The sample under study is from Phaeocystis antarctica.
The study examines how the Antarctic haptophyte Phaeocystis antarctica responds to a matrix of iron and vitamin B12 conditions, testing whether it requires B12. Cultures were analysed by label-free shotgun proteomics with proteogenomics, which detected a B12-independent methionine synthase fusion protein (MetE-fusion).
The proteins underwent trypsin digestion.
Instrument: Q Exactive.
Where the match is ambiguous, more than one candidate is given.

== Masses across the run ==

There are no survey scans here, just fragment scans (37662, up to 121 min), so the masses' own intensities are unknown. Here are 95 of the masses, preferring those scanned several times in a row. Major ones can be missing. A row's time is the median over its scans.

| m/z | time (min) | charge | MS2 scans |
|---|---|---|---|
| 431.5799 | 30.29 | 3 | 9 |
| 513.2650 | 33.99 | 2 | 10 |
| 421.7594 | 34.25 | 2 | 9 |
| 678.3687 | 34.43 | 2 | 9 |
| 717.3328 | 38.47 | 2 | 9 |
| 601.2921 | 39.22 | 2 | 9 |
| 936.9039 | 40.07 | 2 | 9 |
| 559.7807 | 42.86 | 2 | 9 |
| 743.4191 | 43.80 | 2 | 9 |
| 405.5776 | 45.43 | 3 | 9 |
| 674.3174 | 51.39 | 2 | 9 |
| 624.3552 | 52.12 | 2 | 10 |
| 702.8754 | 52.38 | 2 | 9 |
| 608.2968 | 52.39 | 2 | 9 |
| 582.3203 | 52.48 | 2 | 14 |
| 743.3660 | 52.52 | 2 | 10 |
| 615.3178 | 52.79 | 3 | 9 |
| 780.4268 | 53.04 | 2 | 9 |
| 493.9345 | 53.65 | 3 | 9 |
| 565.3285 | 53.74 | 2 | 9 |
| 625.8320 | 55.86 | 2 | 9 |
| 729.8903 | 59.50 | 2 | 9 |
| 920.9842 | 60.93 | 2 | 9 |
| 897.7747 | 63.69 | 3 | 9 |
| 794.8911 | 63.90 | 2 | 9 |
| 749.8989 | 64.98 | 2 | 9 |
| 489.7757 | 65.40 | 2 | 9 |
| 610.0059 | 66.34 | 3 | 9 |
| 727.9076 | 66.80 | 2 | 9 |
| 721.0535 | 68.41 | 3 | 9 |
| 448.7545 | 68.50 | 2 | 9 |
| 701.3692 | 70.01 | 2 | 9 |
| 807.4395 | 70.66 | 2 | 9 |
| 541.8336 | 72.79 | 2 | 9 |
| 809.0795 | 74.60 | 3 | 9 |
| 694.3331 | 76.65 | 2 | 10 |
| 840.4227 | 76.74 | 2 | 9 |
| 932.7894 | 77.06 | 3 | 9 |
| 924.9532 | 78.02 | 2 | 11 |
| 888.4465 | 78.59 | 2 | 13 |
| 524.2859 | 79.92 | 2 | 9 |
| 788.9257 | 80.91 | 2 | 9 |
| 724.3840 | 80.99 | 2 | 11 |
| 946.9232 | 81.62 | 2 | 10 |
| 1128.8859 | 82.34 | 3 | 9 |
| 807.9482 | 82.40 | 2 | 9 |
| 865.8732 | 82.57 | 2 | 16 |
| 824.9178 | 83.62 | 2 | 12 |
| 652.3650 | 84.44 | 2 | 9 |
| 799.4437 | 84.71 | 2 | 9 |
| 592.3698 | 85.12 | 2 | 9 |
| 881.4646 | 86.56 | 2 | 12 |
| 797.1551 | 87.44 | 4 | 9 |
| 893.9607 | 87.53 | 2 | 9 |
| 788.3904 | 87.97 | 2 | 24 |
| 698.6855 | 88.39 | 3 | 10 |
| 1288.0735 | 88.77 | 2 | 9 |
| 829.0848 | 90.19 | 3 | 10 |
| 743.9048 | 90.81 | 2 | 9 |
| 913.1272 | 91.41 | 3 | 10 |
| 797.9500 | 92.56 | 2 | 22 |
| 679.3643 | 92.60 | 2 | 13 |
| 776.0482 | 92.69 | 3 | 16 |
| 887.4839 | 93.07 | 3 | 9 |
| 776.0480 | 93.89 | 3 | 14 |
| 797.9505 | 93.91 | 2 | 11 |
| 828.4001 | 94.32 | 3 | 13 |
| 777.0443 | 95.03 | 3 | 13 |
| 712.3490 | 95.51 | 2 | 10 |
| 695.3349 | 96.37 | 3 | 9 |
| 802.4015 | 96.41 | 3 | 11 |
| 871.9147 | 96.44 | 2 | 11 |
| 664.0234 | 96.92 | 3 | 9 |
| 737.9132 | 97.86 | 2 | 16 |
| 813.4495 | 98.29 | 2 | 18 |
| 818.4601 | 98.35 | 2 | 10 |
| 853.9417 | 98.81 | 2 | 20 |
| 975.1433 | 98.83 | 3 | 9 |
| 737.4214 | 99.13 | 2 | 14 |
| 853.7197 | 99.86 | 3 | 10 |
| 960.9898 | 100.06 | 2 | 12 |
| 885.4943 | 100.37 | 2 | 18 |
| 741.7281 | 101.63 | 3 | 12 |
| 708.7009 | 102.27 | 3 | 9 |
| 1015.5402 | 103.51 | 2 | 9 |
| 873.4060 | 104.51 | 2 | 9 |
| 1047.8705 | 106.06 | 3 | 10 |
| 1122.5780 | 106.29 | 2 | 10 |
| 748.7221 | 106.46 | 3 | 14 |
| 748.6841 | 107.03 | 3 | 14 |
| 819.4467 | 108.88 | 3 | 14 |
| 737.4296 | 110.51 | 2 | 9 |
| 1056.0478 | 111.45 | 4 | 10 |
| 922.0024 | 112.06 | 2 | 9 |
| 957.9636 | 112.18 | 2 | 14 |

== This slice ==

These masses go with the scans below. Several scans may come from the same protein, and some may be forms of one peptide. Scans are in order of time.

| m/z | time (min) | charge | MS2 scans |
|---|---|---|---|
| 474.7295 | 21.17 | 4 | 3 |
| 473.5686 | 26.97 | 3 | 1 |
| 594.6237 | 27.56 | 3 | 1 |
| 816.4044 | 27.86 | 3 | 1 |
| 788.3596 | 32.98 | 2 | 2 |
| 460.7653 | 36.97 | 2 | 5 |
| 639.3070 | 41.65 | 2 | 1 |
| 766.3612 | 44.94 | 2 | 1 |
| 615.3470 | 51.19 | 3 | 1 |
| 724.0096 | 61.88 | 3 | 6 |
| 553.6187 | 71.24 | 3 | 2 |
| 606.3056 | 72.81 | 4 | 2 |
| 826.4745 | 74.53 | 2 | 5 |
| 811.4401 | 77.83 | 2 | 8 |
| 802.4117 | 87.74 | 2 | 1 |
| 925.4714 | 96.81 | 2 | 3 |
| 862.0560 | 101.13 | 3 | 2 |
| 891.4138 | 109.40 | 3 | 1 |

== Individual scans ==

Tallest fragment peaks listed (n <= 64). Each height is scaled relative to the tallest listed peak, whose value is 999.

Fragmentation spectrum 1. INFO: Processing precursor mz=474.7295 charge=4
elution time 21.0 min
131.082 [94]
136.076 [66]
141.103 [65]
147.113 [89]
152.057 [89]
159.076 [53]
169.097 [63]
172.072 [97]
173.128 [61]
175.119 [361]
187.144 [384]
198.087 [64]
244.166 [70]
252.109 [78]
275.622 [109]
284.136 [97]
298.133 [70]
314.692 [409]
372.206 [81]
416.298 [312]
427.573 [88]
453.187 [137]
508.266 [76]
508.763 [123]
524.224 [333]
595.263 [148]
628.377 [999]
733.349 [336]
Best match: SNHNAAQSAGNTDPDLKR
How sure: 90%
Source protein: T-complex protein 1 subunit alpha (PANT1444_LOCUS13719, A0A7S0EXG9)
Fragment matches: y1 at 175.119, y3 at 416.298, y5 at 628.377, y5^2 at 314.692, y6^2 at 372.206, y9^2 at 508.266, b4 at 453.187, b5 at 524.224, b6 at 595.263, b6^2 at 298.133, int. SA-CO at 131.082, int. SA at 159.076, int. GN at 172.072, int. NH at 252.109

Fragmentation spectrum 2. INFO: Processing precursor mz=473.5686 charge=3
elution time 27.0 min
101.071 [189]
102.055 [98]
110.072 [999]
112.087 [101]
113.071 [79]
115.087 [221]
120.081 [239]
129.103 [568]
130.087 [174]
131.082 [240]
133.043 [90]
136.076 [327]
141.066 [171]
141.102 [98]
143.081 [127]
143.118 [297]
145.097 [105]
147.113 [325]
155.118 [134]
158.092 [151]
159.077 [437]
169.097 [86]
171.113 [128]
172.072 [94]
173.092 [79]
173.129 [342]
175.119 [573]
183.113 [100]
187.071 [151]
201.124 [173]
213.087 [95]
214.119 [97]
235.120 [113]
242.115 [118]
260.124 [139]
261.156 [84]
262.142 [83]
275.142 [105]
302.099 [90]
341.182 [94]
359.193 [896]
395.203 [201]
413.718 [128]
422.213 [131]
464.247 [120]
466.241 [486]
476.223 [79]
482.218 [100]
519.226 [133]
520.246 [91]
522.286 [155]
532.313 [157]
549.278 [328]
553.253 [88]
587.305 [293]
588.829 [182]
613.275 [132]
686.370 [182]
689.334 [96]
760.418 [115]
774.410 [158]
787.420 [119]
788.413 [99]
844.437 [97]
Best match: NGIHPTSVM[+15.9949]AGYR
How sure: 99%
Source protein: T-complex protein 1 subunit alpha (PANT1444_LOCUS13719, A0A7S0EXG9)
Fragment matches: y1 at 175.119, y3 at 395.203, y4 at 466.241, y5 at 613.275, b2 at 172.072, b4 at 422.213, y1-NH3 at 158.092, y5-CH4SO at 549.278, b7-H2O at 689.334, b8-H2O at 788.413, Imm-H at 110.072, Imm-R-NH3 at 112.087, Imm-Y at 136.076

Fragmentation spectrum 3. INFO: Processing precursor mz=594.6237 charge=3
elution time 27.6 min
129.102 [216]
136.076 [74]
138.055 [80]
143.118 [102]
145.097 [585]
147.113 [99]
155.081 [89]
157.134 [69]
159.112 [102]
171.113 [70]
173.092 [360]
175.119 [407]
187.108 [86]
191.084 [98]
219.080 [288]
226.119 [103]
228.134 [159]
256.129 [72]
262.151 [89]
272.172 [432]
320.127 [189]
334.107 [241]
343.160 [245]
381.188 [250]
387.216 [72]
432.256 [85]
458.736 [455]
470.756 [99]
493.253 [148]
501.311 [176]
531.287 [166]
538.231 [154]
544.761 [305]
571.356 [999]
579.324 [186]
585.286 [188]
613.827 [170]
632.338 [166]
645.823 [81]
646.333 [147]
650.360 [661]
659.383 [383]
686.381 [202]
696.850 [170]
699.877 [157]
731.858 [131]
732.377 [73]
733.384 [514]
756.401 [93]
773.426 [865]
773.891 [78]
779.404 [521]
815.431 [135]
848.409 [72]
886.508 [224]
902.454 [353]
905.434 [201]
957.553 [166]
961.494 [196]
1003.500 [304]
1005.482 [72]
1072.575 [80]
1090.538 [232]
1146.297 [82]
Best match: TAM[+15.9949]ATAM[+15.9949]DAINGTTKPR
How sure: 99%
Source protein: enoyl-CoA hydratase (PANT1444_LOCUS7094, A0A7S0ED77)
Fragment matches: y1 at 175.119, y2 at 272.172, y4 at 501.311, y6 at 659.383, y7 at 773.426, y7^2 at 387.216, y8 at 886.508, y9 at 957.553, y10 at 1072.575, y12^2 at 645.823, b2 at 173.092, b3 at 320.127, y7-NH3 at 756.401, y12-CH4SO^2 at 613.827, b2-H2O at 155.081, b3-CH4SO at 256.129, a2 at 145.097, int. AM[+15.9949]D at 334.107

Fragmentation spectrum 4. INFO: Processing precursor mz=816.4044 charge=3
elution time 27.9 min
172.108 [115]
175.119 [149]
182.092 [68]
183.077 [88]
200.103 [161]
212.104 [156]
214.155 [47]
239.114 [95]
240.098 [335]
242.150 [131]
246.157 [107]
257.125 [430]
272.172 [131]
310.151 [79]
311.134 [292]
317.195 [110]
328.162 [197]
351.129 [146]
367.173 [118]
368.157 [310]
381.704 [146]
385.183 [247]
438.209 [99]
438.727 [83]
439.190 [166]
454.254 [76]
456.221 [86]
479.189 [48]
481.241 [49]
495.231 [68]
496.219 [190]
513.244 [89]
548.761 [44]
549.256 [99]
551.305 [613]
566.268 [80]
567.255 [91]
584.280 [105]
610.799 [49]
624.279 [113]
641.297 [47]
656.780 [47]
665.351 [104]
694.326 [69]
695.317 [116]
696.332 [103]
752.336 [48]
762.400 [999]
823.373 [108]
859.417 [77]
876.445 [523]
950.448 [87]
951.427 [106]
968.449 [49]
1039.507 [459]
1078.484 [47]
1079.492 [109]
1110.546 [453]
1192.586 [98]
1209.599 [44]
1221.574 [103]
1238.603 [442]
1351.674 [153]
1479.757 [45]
Best match: QAQQQQQQQIQAYNPNPHAAR
How sure: 99%
Source protein: Uncharacterized protein (PANT1444_LOCUS18882, A0A7S0NDN5)
Fragment matches: y1 at 175.119, y2 at 246.157, y3 at 317.195, y4 at 454.254, y5 at 551.305, y6 at 665.351, y7 at 762.400, y7^2 at 381.704, y8 at 876.445, y8^2 at 438.727, y9 at 1039.507, y10 at 1110.546, y11 at 1238.603, y13 at 1479.757, b2 at 200.103, b3 at 328.162, b4 at 456.221, b5 at 584.280, b8 at 968.449, b10 at 1209.599, y8-NH3 at 859.417, y11-NH3 at 1221.574, b2-H2O at 182.092, b2-NH3 at 183.077, b3-H2O at 310.151, b3-NH3 at 311.134, b4-H2O at 438.209, b4-NH3 at 439.190, b5-H2O at 566.268, b5-NH3 at 567.255, b6-H2O at 694.326, b6-NH3 at 695.317, b7-NH3 at 823.373, b8-H2O at 950.448, b8-NH3 at 951.427, b9-NH3 at 1079.492, a2 at 172.108, int. NP at 212.104, int. QI-CO at 214.155, int. QI at 242.150, int. QQ at 257.125, int. QQQ at 385.183, int. QQQQ at 513.244

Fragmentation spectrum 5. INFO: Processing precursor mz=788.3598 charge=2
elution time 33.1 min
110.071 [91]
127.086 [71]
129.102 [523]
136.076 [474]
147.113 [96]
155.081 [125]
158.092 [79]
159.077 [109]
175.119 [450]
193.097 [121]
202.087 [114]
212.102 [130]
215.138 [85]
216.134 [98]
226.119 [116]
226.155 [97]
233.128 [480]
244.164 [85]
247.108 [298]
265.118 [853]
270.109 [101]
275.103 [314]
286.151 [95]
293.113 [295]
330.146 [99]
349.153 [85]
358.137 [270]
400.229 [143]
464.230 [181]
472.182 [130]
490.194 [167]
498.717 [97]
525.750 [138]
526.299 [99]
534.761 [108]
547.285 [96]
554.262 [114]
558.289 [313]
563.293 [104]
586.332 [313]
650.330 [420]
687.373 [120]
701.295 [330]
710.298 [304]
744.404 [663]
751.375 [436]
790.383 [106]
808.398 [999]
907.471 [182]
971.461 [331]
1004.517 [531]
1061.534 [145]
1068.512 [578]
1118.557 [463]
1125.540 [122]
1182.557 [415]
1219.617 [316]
Best match: EYTGGPYGTSVAM[+15.9949]AR
How sure: 99%
Source protein: Uncharacterized protein (PANT1444_LOCUS18593, A0A7S0HZF2)
Fragment matches: y1 at 175.119, y4 at 464.230, y5 at 563.293, y6 at 650.330, y7 at 751.375, y8 at 808.398, y9 at 971.461, y10 at 1068.512, y10^2 at 534.761, y11 at 1125.540, y12 at 1182.557, b2 at 293.113, y1-NH3 at 158.092, y4-CH4SO at 400.229, y6-CH4SO at 586.332, y7-CH4SO at 687.373, y8-CH4SO at 744.404, y8-H2O at 790.383, y10-CH4SO at 1004.517, y10-H2O^2 at 525.750, y11-CH4SO at 1061.534, y11-H2O^2 at 554.262, y12-CH4SO at 1118.557, b2-H2O at 275.103, b5-H2O at 490.194, a2 at 265.118, int. GP-CO at 127.086, int. GP at 155.081, int. TG at 159.077, int. GGP at 212.102, Imm-Y at 136.076

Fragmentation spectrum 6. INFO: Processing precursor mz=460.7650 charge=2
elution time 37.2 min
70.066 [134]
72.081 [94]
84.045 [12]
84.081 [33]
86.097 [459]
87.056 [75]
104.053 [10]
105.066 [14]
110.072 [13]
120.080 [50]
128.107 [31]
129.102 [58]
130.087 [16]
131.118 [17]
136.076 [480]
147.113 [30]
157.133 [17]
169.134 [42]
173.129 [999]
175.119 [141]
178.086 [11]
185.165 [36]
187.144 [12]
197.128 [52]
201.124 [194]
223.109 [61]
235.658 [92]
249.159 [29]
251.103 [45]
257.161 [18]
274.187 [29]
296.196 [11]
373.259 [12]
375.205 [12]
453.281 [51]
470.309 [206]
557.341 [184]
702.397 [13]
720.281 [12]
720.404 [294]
Best match: SLYSPVVR
How sure: 99%
Source protein: DUF305 domain-containing protein (PANT1444_LOCUS1971, A0A7S0DZK3)
Fragment matches: y1 at 175.119, y2 at 274.187, y3 at 373.259, y4 at 470.309, y4^2 at 235.658, y5 at 557.341, y6 at 720.404, b2 at 201.124, y2-NH3 at 257.161, y4-NH3 at 453.281, y6-H2O at 702.397, a2 at 173.129, int. PV-CO at 169.134, int. PV at 197.128, int. YS-CO at 223.109, int. YS at 251.103, int. PVV at 296.196, Imm-P at 70.066, Imm-V at 72.081, Imm-L/I at 86.097, Imm-Y at 136.076

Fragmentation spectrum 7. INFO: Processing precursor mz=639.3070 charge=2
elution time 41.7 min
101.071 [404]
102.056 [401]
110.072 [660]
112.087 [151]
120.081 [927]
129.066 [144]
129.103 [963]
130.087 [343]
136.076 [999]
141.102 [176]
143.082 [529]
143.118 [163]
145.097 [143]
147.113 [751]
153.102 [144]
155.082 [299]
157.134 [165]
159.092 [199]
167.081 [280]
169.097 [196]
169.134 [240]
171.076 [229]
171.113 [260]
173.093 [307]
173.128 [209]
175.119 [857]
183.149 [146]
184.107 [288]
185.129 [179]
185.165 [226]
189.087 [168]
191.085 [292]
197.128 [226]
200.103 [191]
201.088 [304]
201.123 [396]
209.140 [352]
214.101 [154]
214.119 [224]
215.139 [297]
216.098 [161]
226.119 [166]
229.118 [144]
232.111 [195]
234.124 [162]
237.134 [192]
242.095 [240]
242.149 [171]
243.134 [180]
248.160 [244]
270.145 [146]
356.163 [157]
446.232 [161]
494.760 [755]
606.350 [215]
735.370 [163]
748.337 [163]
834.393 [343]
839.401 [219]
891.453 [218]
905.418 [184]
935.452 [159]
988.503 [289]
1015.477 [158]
Best match: QMLAGALDDDTK
How sure: 90%
Source protein: Uncharacterized protein (PANT1444_LOCUS17558, A0A7S0NB39)
Fragment matches: y1 at 147.113, y2 at 248.160, y8 at 834.393, y9 at 905.418, y1-H2O at 129.103, y1-NH3 at 130.087, b2-H2O at 242.095, b3-NH3 at 356.163, a1 at 101.071, a2 at 232.111

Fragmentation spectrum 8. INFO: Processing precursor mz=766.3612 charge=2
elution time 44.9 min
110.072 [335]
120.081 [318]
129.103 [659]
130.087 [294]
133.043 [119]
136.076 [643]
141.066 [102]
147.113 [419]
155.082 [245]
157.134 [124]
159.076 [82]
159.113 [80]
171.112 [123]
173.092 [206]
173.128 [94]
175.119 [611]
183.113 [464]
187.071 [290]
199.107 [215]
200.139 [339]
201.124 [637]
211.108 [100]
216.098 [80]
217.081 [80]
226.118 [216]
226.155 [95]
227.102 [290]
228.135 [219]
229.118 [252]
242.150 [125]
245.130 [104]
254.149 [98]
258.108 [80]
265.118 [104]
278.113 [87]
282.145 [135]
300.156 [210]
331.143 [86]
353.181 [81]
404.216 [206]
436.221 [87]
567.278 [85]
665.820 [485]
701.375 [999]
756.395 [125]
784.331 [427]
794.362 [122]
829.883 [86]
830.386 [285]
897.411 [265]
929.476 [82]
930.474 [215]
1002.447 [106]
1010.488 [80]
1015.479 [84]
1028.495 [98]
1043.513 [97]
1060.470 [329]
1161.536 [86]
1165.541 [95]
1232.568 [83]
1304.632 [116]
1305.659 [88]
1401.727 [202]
Best match: EVAATYIGC[+57.0215]YGAEK
How sure: 99%
Source protein: Uncharacterized protein (PANT1444_LOCUS18593, A0A7S0HZF2)
Fragment matches: y1 at 147.113, y4 at 404.216, y5 at 567.278, y7 at 784.331, y8 at 897.411, y9 at 1060.470, y10 at 1161.536, y11 at 1232.568, b2 at 229.118, b3 at 300.156, y1-H2O at 129.103, y1-NH3 at 130.087, b2-H2O at 211.108, b3-H2O at 282.145, b4-H2O at 353.181, a2 at 201.124, int. VAA at 242.150, int. GAE at 258.108, int. IGC[+57.0215] at 331.143, Imm-C(cam) at 133.043, Imm-Y at 136.076

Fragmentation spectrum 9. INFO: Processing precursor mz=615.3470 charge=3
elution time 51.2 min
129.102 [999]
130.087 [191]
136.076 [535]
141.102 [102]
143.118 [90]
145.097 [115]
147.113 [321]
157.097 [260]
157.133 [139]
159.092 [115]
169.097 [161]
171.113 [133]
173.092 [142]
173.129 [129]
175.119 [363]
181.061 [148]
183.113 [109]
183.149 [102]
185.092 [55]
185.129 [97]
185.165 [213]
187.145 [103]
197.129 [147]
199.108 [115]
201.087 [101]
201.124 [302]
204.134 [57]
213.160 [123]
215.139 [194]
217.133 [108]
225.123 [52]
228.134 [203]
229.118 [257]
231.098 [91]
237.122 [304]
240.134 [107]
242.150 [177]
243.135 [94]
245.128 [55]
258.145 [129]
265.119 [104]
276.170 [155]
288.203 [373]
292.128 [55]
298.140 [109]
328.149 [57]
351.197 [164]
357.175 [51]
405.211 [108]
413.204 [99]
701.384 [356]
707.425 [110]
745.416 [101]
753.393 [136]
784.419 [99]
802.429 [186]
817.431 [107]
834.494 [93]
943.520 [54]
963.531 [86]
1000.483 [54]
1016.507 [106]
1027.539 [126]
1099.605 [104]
Best match: VGAIFKEPTVTPTEVQK
How sure: 90%
Source protein: EF-hand domain-containing protein (PANT1444_LOCUS1744, A0A7S0HCV4)
Fragment matches: y1 at 147.113, y6 at 701.384, y6^2 at 351.197, y7 at 802.429, y10 at 1099.605, b2 at 157.097, b3 at 228.134, b7 at 745.416, b9 at 943.520, y1-NH3 at 130.087, y2-NH3 at 258.145, y7-H2O at 784.419, a2 at 129.102, int. GAI at 242.150, int. EPT at 328.149, int. EVQ at 357.175, int. FKE at 405.211

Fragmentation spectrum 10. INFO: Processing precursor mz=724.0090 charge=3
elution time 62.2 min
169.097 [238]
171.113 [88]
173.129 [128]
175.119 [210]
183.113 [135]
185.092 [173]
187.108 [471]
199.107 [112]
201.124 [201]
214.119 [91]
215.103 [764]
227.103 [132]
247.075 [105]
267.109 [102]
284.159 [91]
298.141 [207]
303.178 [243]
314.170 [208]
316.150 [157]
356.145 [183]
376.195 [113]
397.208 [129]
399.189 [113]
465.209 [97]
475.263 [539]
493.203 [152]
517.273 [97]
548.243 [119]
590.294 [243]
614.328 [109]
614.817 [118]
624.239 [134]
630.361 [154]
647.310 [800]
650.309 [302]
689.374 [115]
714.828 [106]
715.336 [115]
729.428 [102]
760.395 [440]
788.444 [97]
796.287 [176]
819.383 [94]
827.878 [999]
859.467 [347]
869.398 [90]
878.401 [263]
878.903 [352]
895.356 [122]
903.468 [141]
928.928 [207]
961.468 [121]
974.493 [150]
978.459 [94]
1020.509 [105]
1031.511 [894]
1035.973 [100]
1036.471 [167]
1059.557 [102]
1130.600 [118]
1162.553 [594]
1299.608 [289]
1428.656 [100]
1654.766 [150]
Best match: GSM[+15.9949]TTVFSPDDGSAAVIVDQR selected as M+1
How sure: 65%
Other candidates: GSMTTVFSP[+15.9949]DDGSAAVIVDQR selected as M+1 (confidence 5%)
The doubt is over which residue is modified.
Source protein: EF-hand domain-containing protein (PANT1444_LOCUS1744, A0A7S0HCV4), if the peptide is right
Fragment matches for the leading candidate: y1 at 175.119, y2 at 303.178, y4 at 517.273, y5 at 630.361, y6 at 729.428, y11 at 1130.600

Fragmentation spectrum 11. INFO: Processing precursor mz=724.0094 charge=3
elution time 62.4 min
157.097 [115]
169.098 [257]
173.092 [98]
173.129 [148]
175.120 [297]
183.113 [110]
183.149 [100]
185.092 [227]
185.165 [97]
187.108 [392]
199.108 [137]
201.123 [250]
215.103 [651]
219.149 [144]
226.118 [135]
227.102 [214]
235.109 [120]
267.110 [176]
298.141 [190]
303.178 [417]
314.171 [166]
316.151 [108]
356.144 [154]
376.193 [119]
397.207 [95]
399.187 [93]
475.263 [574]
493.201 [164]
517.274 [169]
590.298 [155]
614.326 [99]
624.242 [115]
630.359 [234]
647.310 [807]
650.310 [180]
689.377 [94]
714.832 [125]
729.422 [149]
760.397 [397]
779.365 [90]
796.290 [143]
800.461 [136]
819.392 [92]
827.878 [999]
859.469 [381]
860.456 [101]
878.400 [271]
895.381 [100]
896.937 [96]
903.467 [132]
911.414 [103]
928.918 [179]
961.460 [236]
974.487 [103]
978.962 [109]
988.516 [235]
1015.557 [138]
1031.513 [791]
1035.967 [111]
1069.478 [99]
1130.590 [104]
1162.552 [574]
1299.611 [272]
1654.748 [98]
Best match: GSM[+15.9949]TTVFSPDDGSAAVIVDQR selected as M+1
How sure: 80%
Other candidates: GSMTTVFSP[+15.9949]DDGSAAVIVDQR selected as M+1 (confidence 10%)
The doubt is over which residue is modified.
Source protein: EF-hand domain-containing protein (PANT1444_LOCUS1744, A0A7S0HCV4)
Fragment matches for the leading candidate: y1 at 175.120, y2 at 303.178, y4 at 517.274, y5 at 630.359, y6 at 729.422, y7 at 800.461, y10 at 1015.557, y11 at 1130.590

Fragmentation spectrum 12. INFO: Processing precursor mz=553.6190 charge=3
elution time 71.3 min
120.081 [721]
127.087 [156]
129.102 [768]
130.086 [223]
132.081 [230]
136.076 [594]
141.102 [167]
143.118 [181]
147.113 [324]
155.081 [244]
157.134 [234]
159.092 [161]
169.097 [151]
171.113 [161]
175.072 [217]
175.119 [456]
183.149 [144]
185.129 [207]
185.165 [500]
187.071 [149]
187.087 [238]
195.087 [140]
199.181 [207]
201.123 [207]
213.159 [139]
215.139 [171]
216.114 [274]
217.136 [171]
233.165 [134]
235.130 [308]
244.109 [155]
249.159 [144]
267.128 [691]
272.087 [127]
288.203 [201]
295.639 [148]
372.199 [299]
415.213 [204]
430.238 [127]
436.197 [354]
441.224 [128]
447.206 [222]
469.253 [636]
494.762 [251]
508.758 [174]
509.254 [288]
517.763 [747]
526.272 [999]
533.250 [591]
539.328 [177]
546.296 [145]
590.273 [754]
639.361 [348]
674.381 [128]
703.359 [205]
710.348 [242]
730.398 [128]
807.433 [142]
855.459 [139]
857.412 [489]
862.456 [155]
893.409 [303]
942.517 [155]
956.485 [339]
Best match: DSSLIHGFVLGPGM[+15.9949]GR
How sure: 90%
Source protein: T-complex protein 1 subunit alpha (PANT1444_LOCUS13719, A0A7S0EXG9)
Fragment matches: y1 at 175.119, y4 at 436.197, y5 at 533.250, y5^2 at 267.128, y6 at 590.273, y6^2 at 295.639, y7 at 703.359, b7 at 710.348, b8 at 857.412, b9 at 956.485, y4-CH4SO at 372.199, y5-CH4SO at 469.253, y5-CH4SO^2 at 235.130, y6-CH4SO at 526.272, y7-CH4SO at 639.361, y10-CH4SO at 942.517, b3-H2O at 272.087, a2 at 175.072, int. HGFV at 441.224, Imm-F at 120.081

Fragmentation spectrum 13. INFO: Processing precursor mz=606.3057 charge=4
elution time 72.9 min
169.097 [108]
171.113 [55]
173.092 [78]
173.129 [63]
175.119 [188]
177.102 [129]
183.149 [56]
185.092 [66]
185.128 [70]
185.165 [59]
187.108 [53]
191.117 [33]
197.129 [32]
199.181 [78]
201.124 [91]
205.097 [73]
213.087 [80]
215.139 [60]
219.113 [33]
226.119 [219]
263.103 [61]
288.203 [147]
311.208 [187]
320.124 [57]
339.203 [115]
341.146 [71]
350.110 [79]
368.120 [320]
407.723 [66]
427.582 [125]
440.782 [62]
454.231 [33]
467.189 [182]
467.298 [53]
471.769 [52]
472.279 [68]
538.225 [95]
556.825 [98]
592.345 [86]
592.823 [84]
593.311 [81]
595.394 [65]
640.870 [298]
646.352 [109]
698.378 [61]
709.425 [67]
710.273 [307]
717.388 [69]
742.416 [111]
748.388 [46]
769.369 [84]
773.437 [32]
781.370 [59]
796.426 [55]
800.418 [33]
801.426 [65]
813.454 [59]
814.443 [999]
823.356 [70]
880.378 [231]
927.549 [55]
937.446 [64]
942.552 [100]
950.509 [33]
Best match: DDHVAGDLGFDPAGLKPAGATELR
How sure: 99%
Source protein: Uncharacterized protein (PANT1444_LOCUS19713, A0A7S0I2E6)
Fragment matches: y1 at 175.119, y2 at 288.203, y6 at 646.352, y7 at 717.388, y8 at 814.443, y8^2 at 407.723, y9^2 at 471.769, y11^2 at 556.825, y12^2 at 592.345, y13^2 at 640.870, y13^3 at 427.582, y14^2 at 698.378, b3 at 368.120, b4 at 467.189, b5 at 538.225, b7 at 710.273, b8 at 823.356, b9 at 880.378, y8-H2O at 796.426, b3-H2O at 350.110, int. PA at 169.097, int. VA at 171.113, int. AT at 173.092, int. GF-CO at 177.102, int. DP-CO at 185.092, int. GF at 205.097, int. DP at 213.087, int. PAG at 226.119, int. FD at 263.103, int. GFD at 320.124, int. PAGL at 339.203, int. DPAG at 341.146, int. PAGLK at 467.298

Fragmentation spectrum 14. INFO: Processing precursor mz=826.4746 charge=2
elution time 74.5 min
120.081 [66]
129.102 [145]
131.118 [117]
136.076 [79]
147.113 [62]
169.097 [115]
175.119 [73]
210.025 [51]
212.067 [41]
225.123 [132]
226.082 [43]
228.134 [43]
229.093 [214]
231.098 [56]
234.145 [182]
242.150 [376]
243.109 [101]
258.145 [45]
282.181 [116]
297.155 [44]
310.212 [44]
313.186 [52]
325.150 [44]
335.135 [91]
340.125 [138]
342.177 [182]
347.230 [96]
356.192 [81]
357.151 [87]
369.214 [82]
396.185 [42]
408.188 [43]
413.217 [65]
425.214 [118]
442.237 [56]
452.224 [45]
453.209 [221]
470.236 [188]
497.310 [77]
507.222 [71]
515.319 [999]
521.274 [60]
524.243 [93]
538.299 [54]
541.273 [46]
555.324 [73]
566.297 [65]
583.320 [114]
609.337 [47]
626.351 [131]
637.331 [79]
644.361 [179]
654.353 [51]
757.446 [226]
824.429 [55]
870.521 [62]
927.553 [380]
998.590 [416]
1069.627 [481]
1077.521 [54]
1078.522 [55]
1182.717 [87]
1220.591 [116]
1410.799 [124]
Best match: IQNNLAAGIIEPALSK
How sure: 99%
Source protein: T-complex protein 1 subunit alpha (PANT1444_LOCUS13719, A0A7S0EXG9)
Fragment matches: y1 at 147.113, y2 at 234.145, y3 at 347.230, y5 at 515.319, y6 at 644.361, y7 at 757.446, y9 at 927.553, y10 at 998.590, y11 at 1069.627, y12 at 1182.717, y14 at 1410.799, b2 at 242.150, b3 at 356.192, b4 at 470.236, b5 at 583.320, b6 at 654.353, y1-H2O at 129.102, y5-H2O at 497.310, y6-H2O at 626.351, b2-NH3 at 225.123, b4-H2O at 452.224, b4-NH3 at 453.209, b5-NH3 at 566.297, b6-NH3 at 637.331, a5 at 555.324, int. PA at 169.097, int. NL at 228.134, int. NN at 229.093, int. QN at 243.109, int. PAL at 282.181, int. LAAG at 313.186, int. NNL at 342.177, int. QNN at 357.151, int. PALS at 369.214, int. NNLA at 413.217

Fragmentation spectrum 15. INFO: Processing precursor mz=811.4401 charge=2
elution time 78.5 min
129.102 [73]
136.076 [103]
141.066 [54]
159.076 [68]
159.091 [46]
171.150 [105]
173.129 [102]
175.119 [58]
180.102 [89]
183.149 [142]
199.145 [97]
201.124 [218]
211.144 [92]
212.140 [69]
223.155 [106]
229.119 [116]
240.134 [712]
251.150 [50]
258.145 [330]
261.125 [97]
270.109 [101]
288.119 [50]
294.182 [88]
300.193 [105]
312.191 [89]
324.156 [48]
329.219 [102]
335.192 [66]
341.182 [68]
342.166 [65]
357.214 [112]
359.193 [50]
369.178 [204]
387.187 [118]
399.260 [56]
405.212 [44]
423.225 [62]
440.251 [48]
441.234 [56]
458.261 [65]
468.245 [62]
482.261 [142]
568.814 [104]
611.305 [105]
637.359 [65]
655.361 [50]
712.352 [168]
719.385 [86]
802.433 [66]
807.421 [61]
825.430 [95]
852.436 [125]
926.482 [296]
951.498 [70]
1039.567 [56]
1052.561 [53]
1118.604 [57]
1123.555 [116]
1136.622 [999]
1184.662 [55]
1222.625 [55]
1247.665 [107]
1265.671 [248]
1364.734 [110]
Best match: TVVVVGDVPGFYVNR selected as M+1
How sure: 85%
Source protein: enoyl-CoA hydratase (PANT1444_LOCUS7094, A0A7S0ED77)
Fragment matches: y1 at 175.119, y7 at 852.436, y8 at 951.498, y10 at 1123.555, y11 at 1222.625, b2 at 201.124, b3 at 300.193, b4 at 399.260, a2 at 173.129, precursor-NH3^2 at 802.433, Imm-Y at 136.076

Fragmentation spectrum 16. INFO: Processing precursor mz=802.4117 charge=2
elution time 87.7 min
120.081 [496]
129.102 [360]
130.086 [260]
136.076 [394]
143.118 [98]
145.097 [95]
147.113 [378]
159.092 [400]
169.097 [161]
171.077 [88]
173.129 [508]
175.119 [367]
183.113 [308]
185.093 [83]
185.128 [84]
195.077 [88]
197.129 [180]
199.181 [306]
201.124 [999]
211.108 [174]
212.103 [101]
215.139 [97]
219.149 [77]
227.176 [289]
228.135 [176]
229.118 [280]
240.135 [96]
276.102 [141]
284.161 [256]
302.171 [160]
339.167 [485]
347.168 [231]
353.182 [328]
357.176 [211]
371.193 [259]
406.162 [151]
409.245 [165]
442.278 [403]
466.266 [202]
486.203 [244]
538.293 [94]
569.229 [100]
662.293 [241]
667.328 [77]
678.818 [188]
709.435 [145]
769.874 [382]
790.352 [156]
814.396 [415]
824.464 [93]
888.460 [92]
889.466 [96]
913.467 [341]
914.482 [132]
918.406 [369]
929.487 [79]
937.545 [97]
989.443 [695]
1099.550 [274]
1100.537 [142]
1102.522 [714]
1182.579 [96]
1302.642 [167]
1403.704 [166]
Best match: SLTSILAQQWEGRD
How sure: 99%
Source protein: EF-hand domain-containing protein (PANT1444_LOCUS1744, A0A7S0HCV4)
Fragment matches: y3 at 347.168, y5 at 662.293, y6 at 790.352, y7 at 918.406, y8 at 989.443, y9 at 1102.522, y11 at 1302.642, y12 at 1403.704, b2 at 201.124, b3 at 302.171, b2-H2O at 183.113, b3-H2O at 284.161, b4-H2O at 371.193, a2 at 173.129, Imm-W at 159.092

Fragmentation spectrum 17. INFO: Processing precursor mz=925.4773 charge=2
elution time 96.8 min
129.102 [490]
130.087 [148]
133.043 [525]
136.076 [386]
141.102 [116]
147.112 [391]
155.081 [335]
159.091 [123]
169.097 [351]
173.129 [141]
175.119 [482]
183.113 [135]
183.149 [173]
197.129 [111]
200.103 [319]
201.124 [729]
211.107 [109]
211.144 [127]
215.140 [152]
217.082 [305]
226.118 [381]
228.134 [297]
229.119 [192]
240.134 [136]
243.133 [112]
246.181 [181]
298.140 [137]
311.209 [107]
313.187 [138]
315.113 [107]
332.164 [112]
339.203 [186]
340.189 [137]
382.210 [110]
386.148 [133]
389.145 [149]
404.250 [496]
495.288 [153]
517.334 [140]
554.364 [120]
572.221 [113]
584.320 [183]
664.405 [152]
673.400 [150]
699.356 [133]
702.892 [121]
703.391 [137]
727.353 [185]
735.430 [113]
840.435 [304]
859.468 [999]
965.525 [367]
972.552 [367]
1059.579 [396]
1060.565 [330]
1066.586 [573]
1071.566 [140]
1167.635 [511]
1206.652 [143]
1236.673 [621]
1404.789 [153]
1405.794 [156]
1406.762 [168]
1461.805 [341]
Best match: DLC[+57.0215]GPAGLTTEAFISAVK
How sure: 99%
Source protein: EF-hand domain-containing protein (PANT1444_LOCUS1744, A0A7S0HCV4)
Fragment matches: y1 at 147.112, y2 at 246.181, y4 at 404.250, y5 at 517.334, y6 at 664.405, y7 at 735.430, y9 at 965.525, y10 at 1066.586, y12 at 1236.673, y14 at 1404.789, y14^2 at 702.892, y15 at 1461.805, b2 at 229.119, b3 at 389.145, y1-H2O at 129.102, y1-NH3 at 130.087, b2-H2O at 211.107, a2 at 201.124, int. GPA at 226.118, int. C[+57.0215]GP at 315.113, int. PAGL at 339.203, int. C[+57.0215]GPA at 386.148, Imm-C(cam) at 133.043, y14^2 M+1 at 703.391, y14 M+1 at 1405.794

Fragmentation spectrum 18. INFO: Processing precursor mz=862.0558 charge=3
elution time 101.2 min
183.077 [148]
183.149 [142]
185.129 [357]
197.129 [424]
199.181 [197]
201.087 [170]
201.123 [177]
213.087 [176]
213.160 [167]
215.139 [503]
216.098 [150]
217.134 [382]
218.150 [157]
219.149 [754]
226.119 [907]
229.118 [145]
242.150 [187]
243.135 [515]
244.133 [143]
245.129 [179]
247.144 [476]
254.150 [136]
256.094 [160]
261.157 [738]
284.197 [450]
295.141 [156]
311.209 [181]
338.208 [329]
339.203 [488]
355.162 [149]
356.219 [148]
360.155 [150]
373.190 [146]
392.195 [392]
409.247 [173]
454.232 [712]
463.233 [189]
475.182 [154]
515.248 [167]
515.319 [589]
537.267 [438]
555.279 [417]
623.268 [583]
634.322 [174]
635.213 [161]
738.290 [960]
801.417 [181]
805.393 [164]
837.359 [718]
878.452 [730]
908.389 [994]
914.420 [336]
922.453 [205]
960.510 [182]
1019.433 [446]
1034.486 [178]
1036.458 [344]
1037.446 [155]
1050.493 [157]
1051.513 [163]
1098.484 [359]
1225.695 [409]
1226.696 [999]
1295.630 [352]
Best match: FVPGAIDTPFDDC[+57.0215]LQAVDC[+57.0215]AMNK
How sure: 90%
Source protein: DUF305 domain-containing protein (PANT1444_LOCUS1971, A0A7S0DZK3)
Fragment matches: y2 at 261.157, y3 at 392.195, y4 at 463.233, y5 at 623.268, y6 at 738.290, y7 at 837.359, y8 at 908.389, y9 at 1036.458, b2 at 247.144, b8 at 801.417, y2-NH3 at 244.133, y9-NH3 at 1019.433, a2 at 219.149, int. PGA at 226.119, int. GAI at 242.150, int. VPG at 254.150, int. PGAI at 339.203, int. PFD at 360.155, int. PGAID at 454.232, int. PFDD at 475.182, int. PGAIDT at 555.279, int. PFDDC[+57.0215] at 635.213

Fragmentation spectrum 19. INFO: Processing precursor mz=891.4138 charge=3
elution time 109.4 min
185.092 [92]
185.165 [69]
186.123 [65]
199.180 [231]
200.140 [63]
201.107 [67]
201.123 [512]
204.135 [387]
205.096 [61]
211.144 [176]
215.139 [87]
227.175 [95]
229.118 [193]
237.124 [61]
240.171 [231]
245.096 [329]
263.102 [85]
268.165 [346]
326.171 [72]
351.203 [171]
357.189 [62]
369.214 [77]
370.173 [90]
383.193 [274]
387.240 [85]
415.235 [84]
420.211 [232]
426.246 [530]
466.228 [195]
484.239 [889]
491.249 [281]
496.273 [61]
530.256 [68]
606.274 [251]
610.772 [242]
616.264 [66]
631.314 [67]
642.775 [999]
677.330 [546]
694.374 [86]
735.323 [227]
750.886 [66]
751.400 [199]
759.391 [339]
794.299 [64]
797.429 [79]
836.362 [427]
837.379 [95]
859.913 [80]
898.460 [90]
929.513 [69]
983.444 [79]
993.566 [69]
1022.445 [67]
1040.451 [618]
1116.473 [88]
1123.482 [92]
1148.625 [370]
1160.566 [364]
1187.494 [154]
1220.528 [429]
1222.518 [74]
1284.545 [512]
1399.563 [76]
Best match: DLPGITDPLGFFDPM[+15.9949]GFTEDASEGK
How sure: 99%
Source protein: Uncharacterized protein (PANT1444_LOCUS19713, A0A7S0I2E6)
Fragment matches: y2 at 204.135, y4 at 420.211, y5 at 491.249, y6 at 606.274, y7 at 735.323, y8 at 836.362, y9 at 983.444, y10 at 1040.451, y11 at 1187.494, y12 at 1284.545, y12^2 at 642.775, y13 at 1399.563, b2 at 229.118, b3 at 326.171, b4 at 383.193, b5 at 496.273, y2-H2O at 186.123, y5-H2O^2 at 237.124, y10-H2O at 1022.445, y12-CH4SO^2 at 610.772, a2 at 201.123, int. GF at 205.096, int. LP at 211.144, int. IT at 215.139, int. PM[+15.9949] at 245.096, int. FD at 263.102, int. LPG at 268.165, int. PGIT at 369.214, int. PLGF at 415.235, int. PGITD at 484.239, int. PLGFFD at 677.330

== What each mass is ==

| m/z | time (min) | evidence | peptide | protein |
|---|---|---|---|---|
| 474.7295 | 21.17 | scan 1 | SNHNAAQSAGNTDPDLKR | T-complex protein 1 subunit alpha (A0A7S0EXG9) |
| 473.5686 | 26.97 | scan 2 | NGIHPTSVM[+15.9949]AGYR | T-complex protein 1 subunit alpha (A0A7S0EXG9) |
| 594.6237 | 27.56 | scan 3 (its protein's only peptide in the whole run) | TAM[+15.9949]ATAM[+15.9949]DAINGTTKPR | enoyl-CoA hydratase (A0A7S0ED77) (rests on one peptide) |
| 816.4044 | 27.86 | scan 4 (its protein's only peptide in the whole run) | QAQQQQQQQIQAYNPNPHAAR | Uncharacterized protein (A0A7S0NDN5) (rests on one peptide) |
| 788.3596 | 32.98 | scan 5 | EYTGGPYGTSVAM[+15.9949]AR | Uncharacterized protein (A0A7S0HZF2) |
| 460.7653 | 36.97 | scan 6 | SLYSPVVR | DUF305 domain-containing protein (A0A7S0DZK3) |
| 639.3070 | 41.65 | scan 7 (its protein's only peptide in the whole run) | QMLAGALDDDTK | Uncharacterized protein (A0A7S0NB39) (rests on one peptide) |
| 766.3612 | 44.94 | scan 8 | EVAATYIGC[+57.0215]YGAEK | Uncharacterized protein (A0A7S0HZF2) |
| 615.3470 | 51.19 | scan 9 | VGAIFKEPTVTPTEVQK | EF-hand domain-containing protein (A0A7S0HCV4) |
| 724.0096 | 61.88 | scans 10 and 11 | GSM[+15.9949]TTVFSPDDGSAAVIVDQR selected as M+1 (site uncertain) | EF-hand domain-containing protein (A0A7S0HCV4) |
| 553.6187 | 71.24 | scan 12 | DSSLIHGFVLGPGM[+15.9949]GR | T-complex protein 1 subunit alpha (A0A7S0EXG9) |
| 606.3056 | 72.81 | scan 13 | DDHVAGDLGFDPAGLKPAGATELR | Uncharacterized protein (A0A7S0I2E6) |
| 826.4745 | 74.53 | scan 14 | IQNNLAAGIIEPALSK | T-complex protein 1 subunit alpha (A0A7S0EXG9) |
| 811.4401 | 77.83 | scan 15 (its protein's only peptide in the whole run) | TVVVVGDVPGFYVNR selected as M+1 | enoyl-CoA hydratase (A0A7S0ED77) (rests on one peptide) |
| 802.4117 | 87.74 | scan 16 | SLTSILAQQWEGRD | EF-hand domain-containing protein (A0A7S0HCV4) |
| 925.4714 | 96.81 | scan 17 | DLC[+57.0215]GPAGLTTEAFISAVK | EF-hand domain-containing protein (A0A7S0HCV4) |
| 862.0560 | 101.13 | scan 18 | FVPGAIDTPFDDC[+57.0215]LQAVDC[+57.0215]AMNK | DUF305 domain-containing protein (A0A7S0DZK3) |
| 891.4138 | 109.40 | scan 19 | DLPGITDPLGFFDPM[+15.9949]GFTEDASEGK | Uncharacterized protein (A0A7S0I2E6) |

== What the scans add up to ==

- Scans 1, 2, 12 and 14: 4 peptides of T-complex protein 1 subunit alpha (PANT1444_LOCUS13719, A0A7S0EXG9). These scans cover residues 111-123, 209-224, 473-490 and 500-515 of its 546 residues.
- Scans 3 and 15: 2 peptides of enoyl-CoA hydratase (PANT1444_LOCUS7094, A0A7S0ED77). These scans cover residues 229-245 and 524-538 of its 757 residues.
- Scans 5 and 8: 2 peptides of Uncharacterized protein (PANT1444_LOCUS18593, A0A7S0HZF2). These scans cover residues 39-52 and 59-73 of its 165 residues.
- Scans 6 and 18: 2 peptides of DUF305 domain-containing protein (PANT1444_LOCUS1971, A0A7S0DZK3). These scans cover residues 252-259 and 286-308 of its 434 residues.
- Scans 9, 11, 16 and 17: 4 peptides of EF-hand domain-containing protein (PANT1444_LOCUS1744, A0A7S0HCV4). These scans cover residues 96-112, 176-196, 414-431 and 495-508 of its 508 residues. Scan 10 may belong here too.
- Scans 13 and 19: 2 peptides of Uncharacterized protein (PANT1444_LOCUS19713, A0A7S0I2E6). These scans cover residues 31-55 and 138-161 of its 182 residues.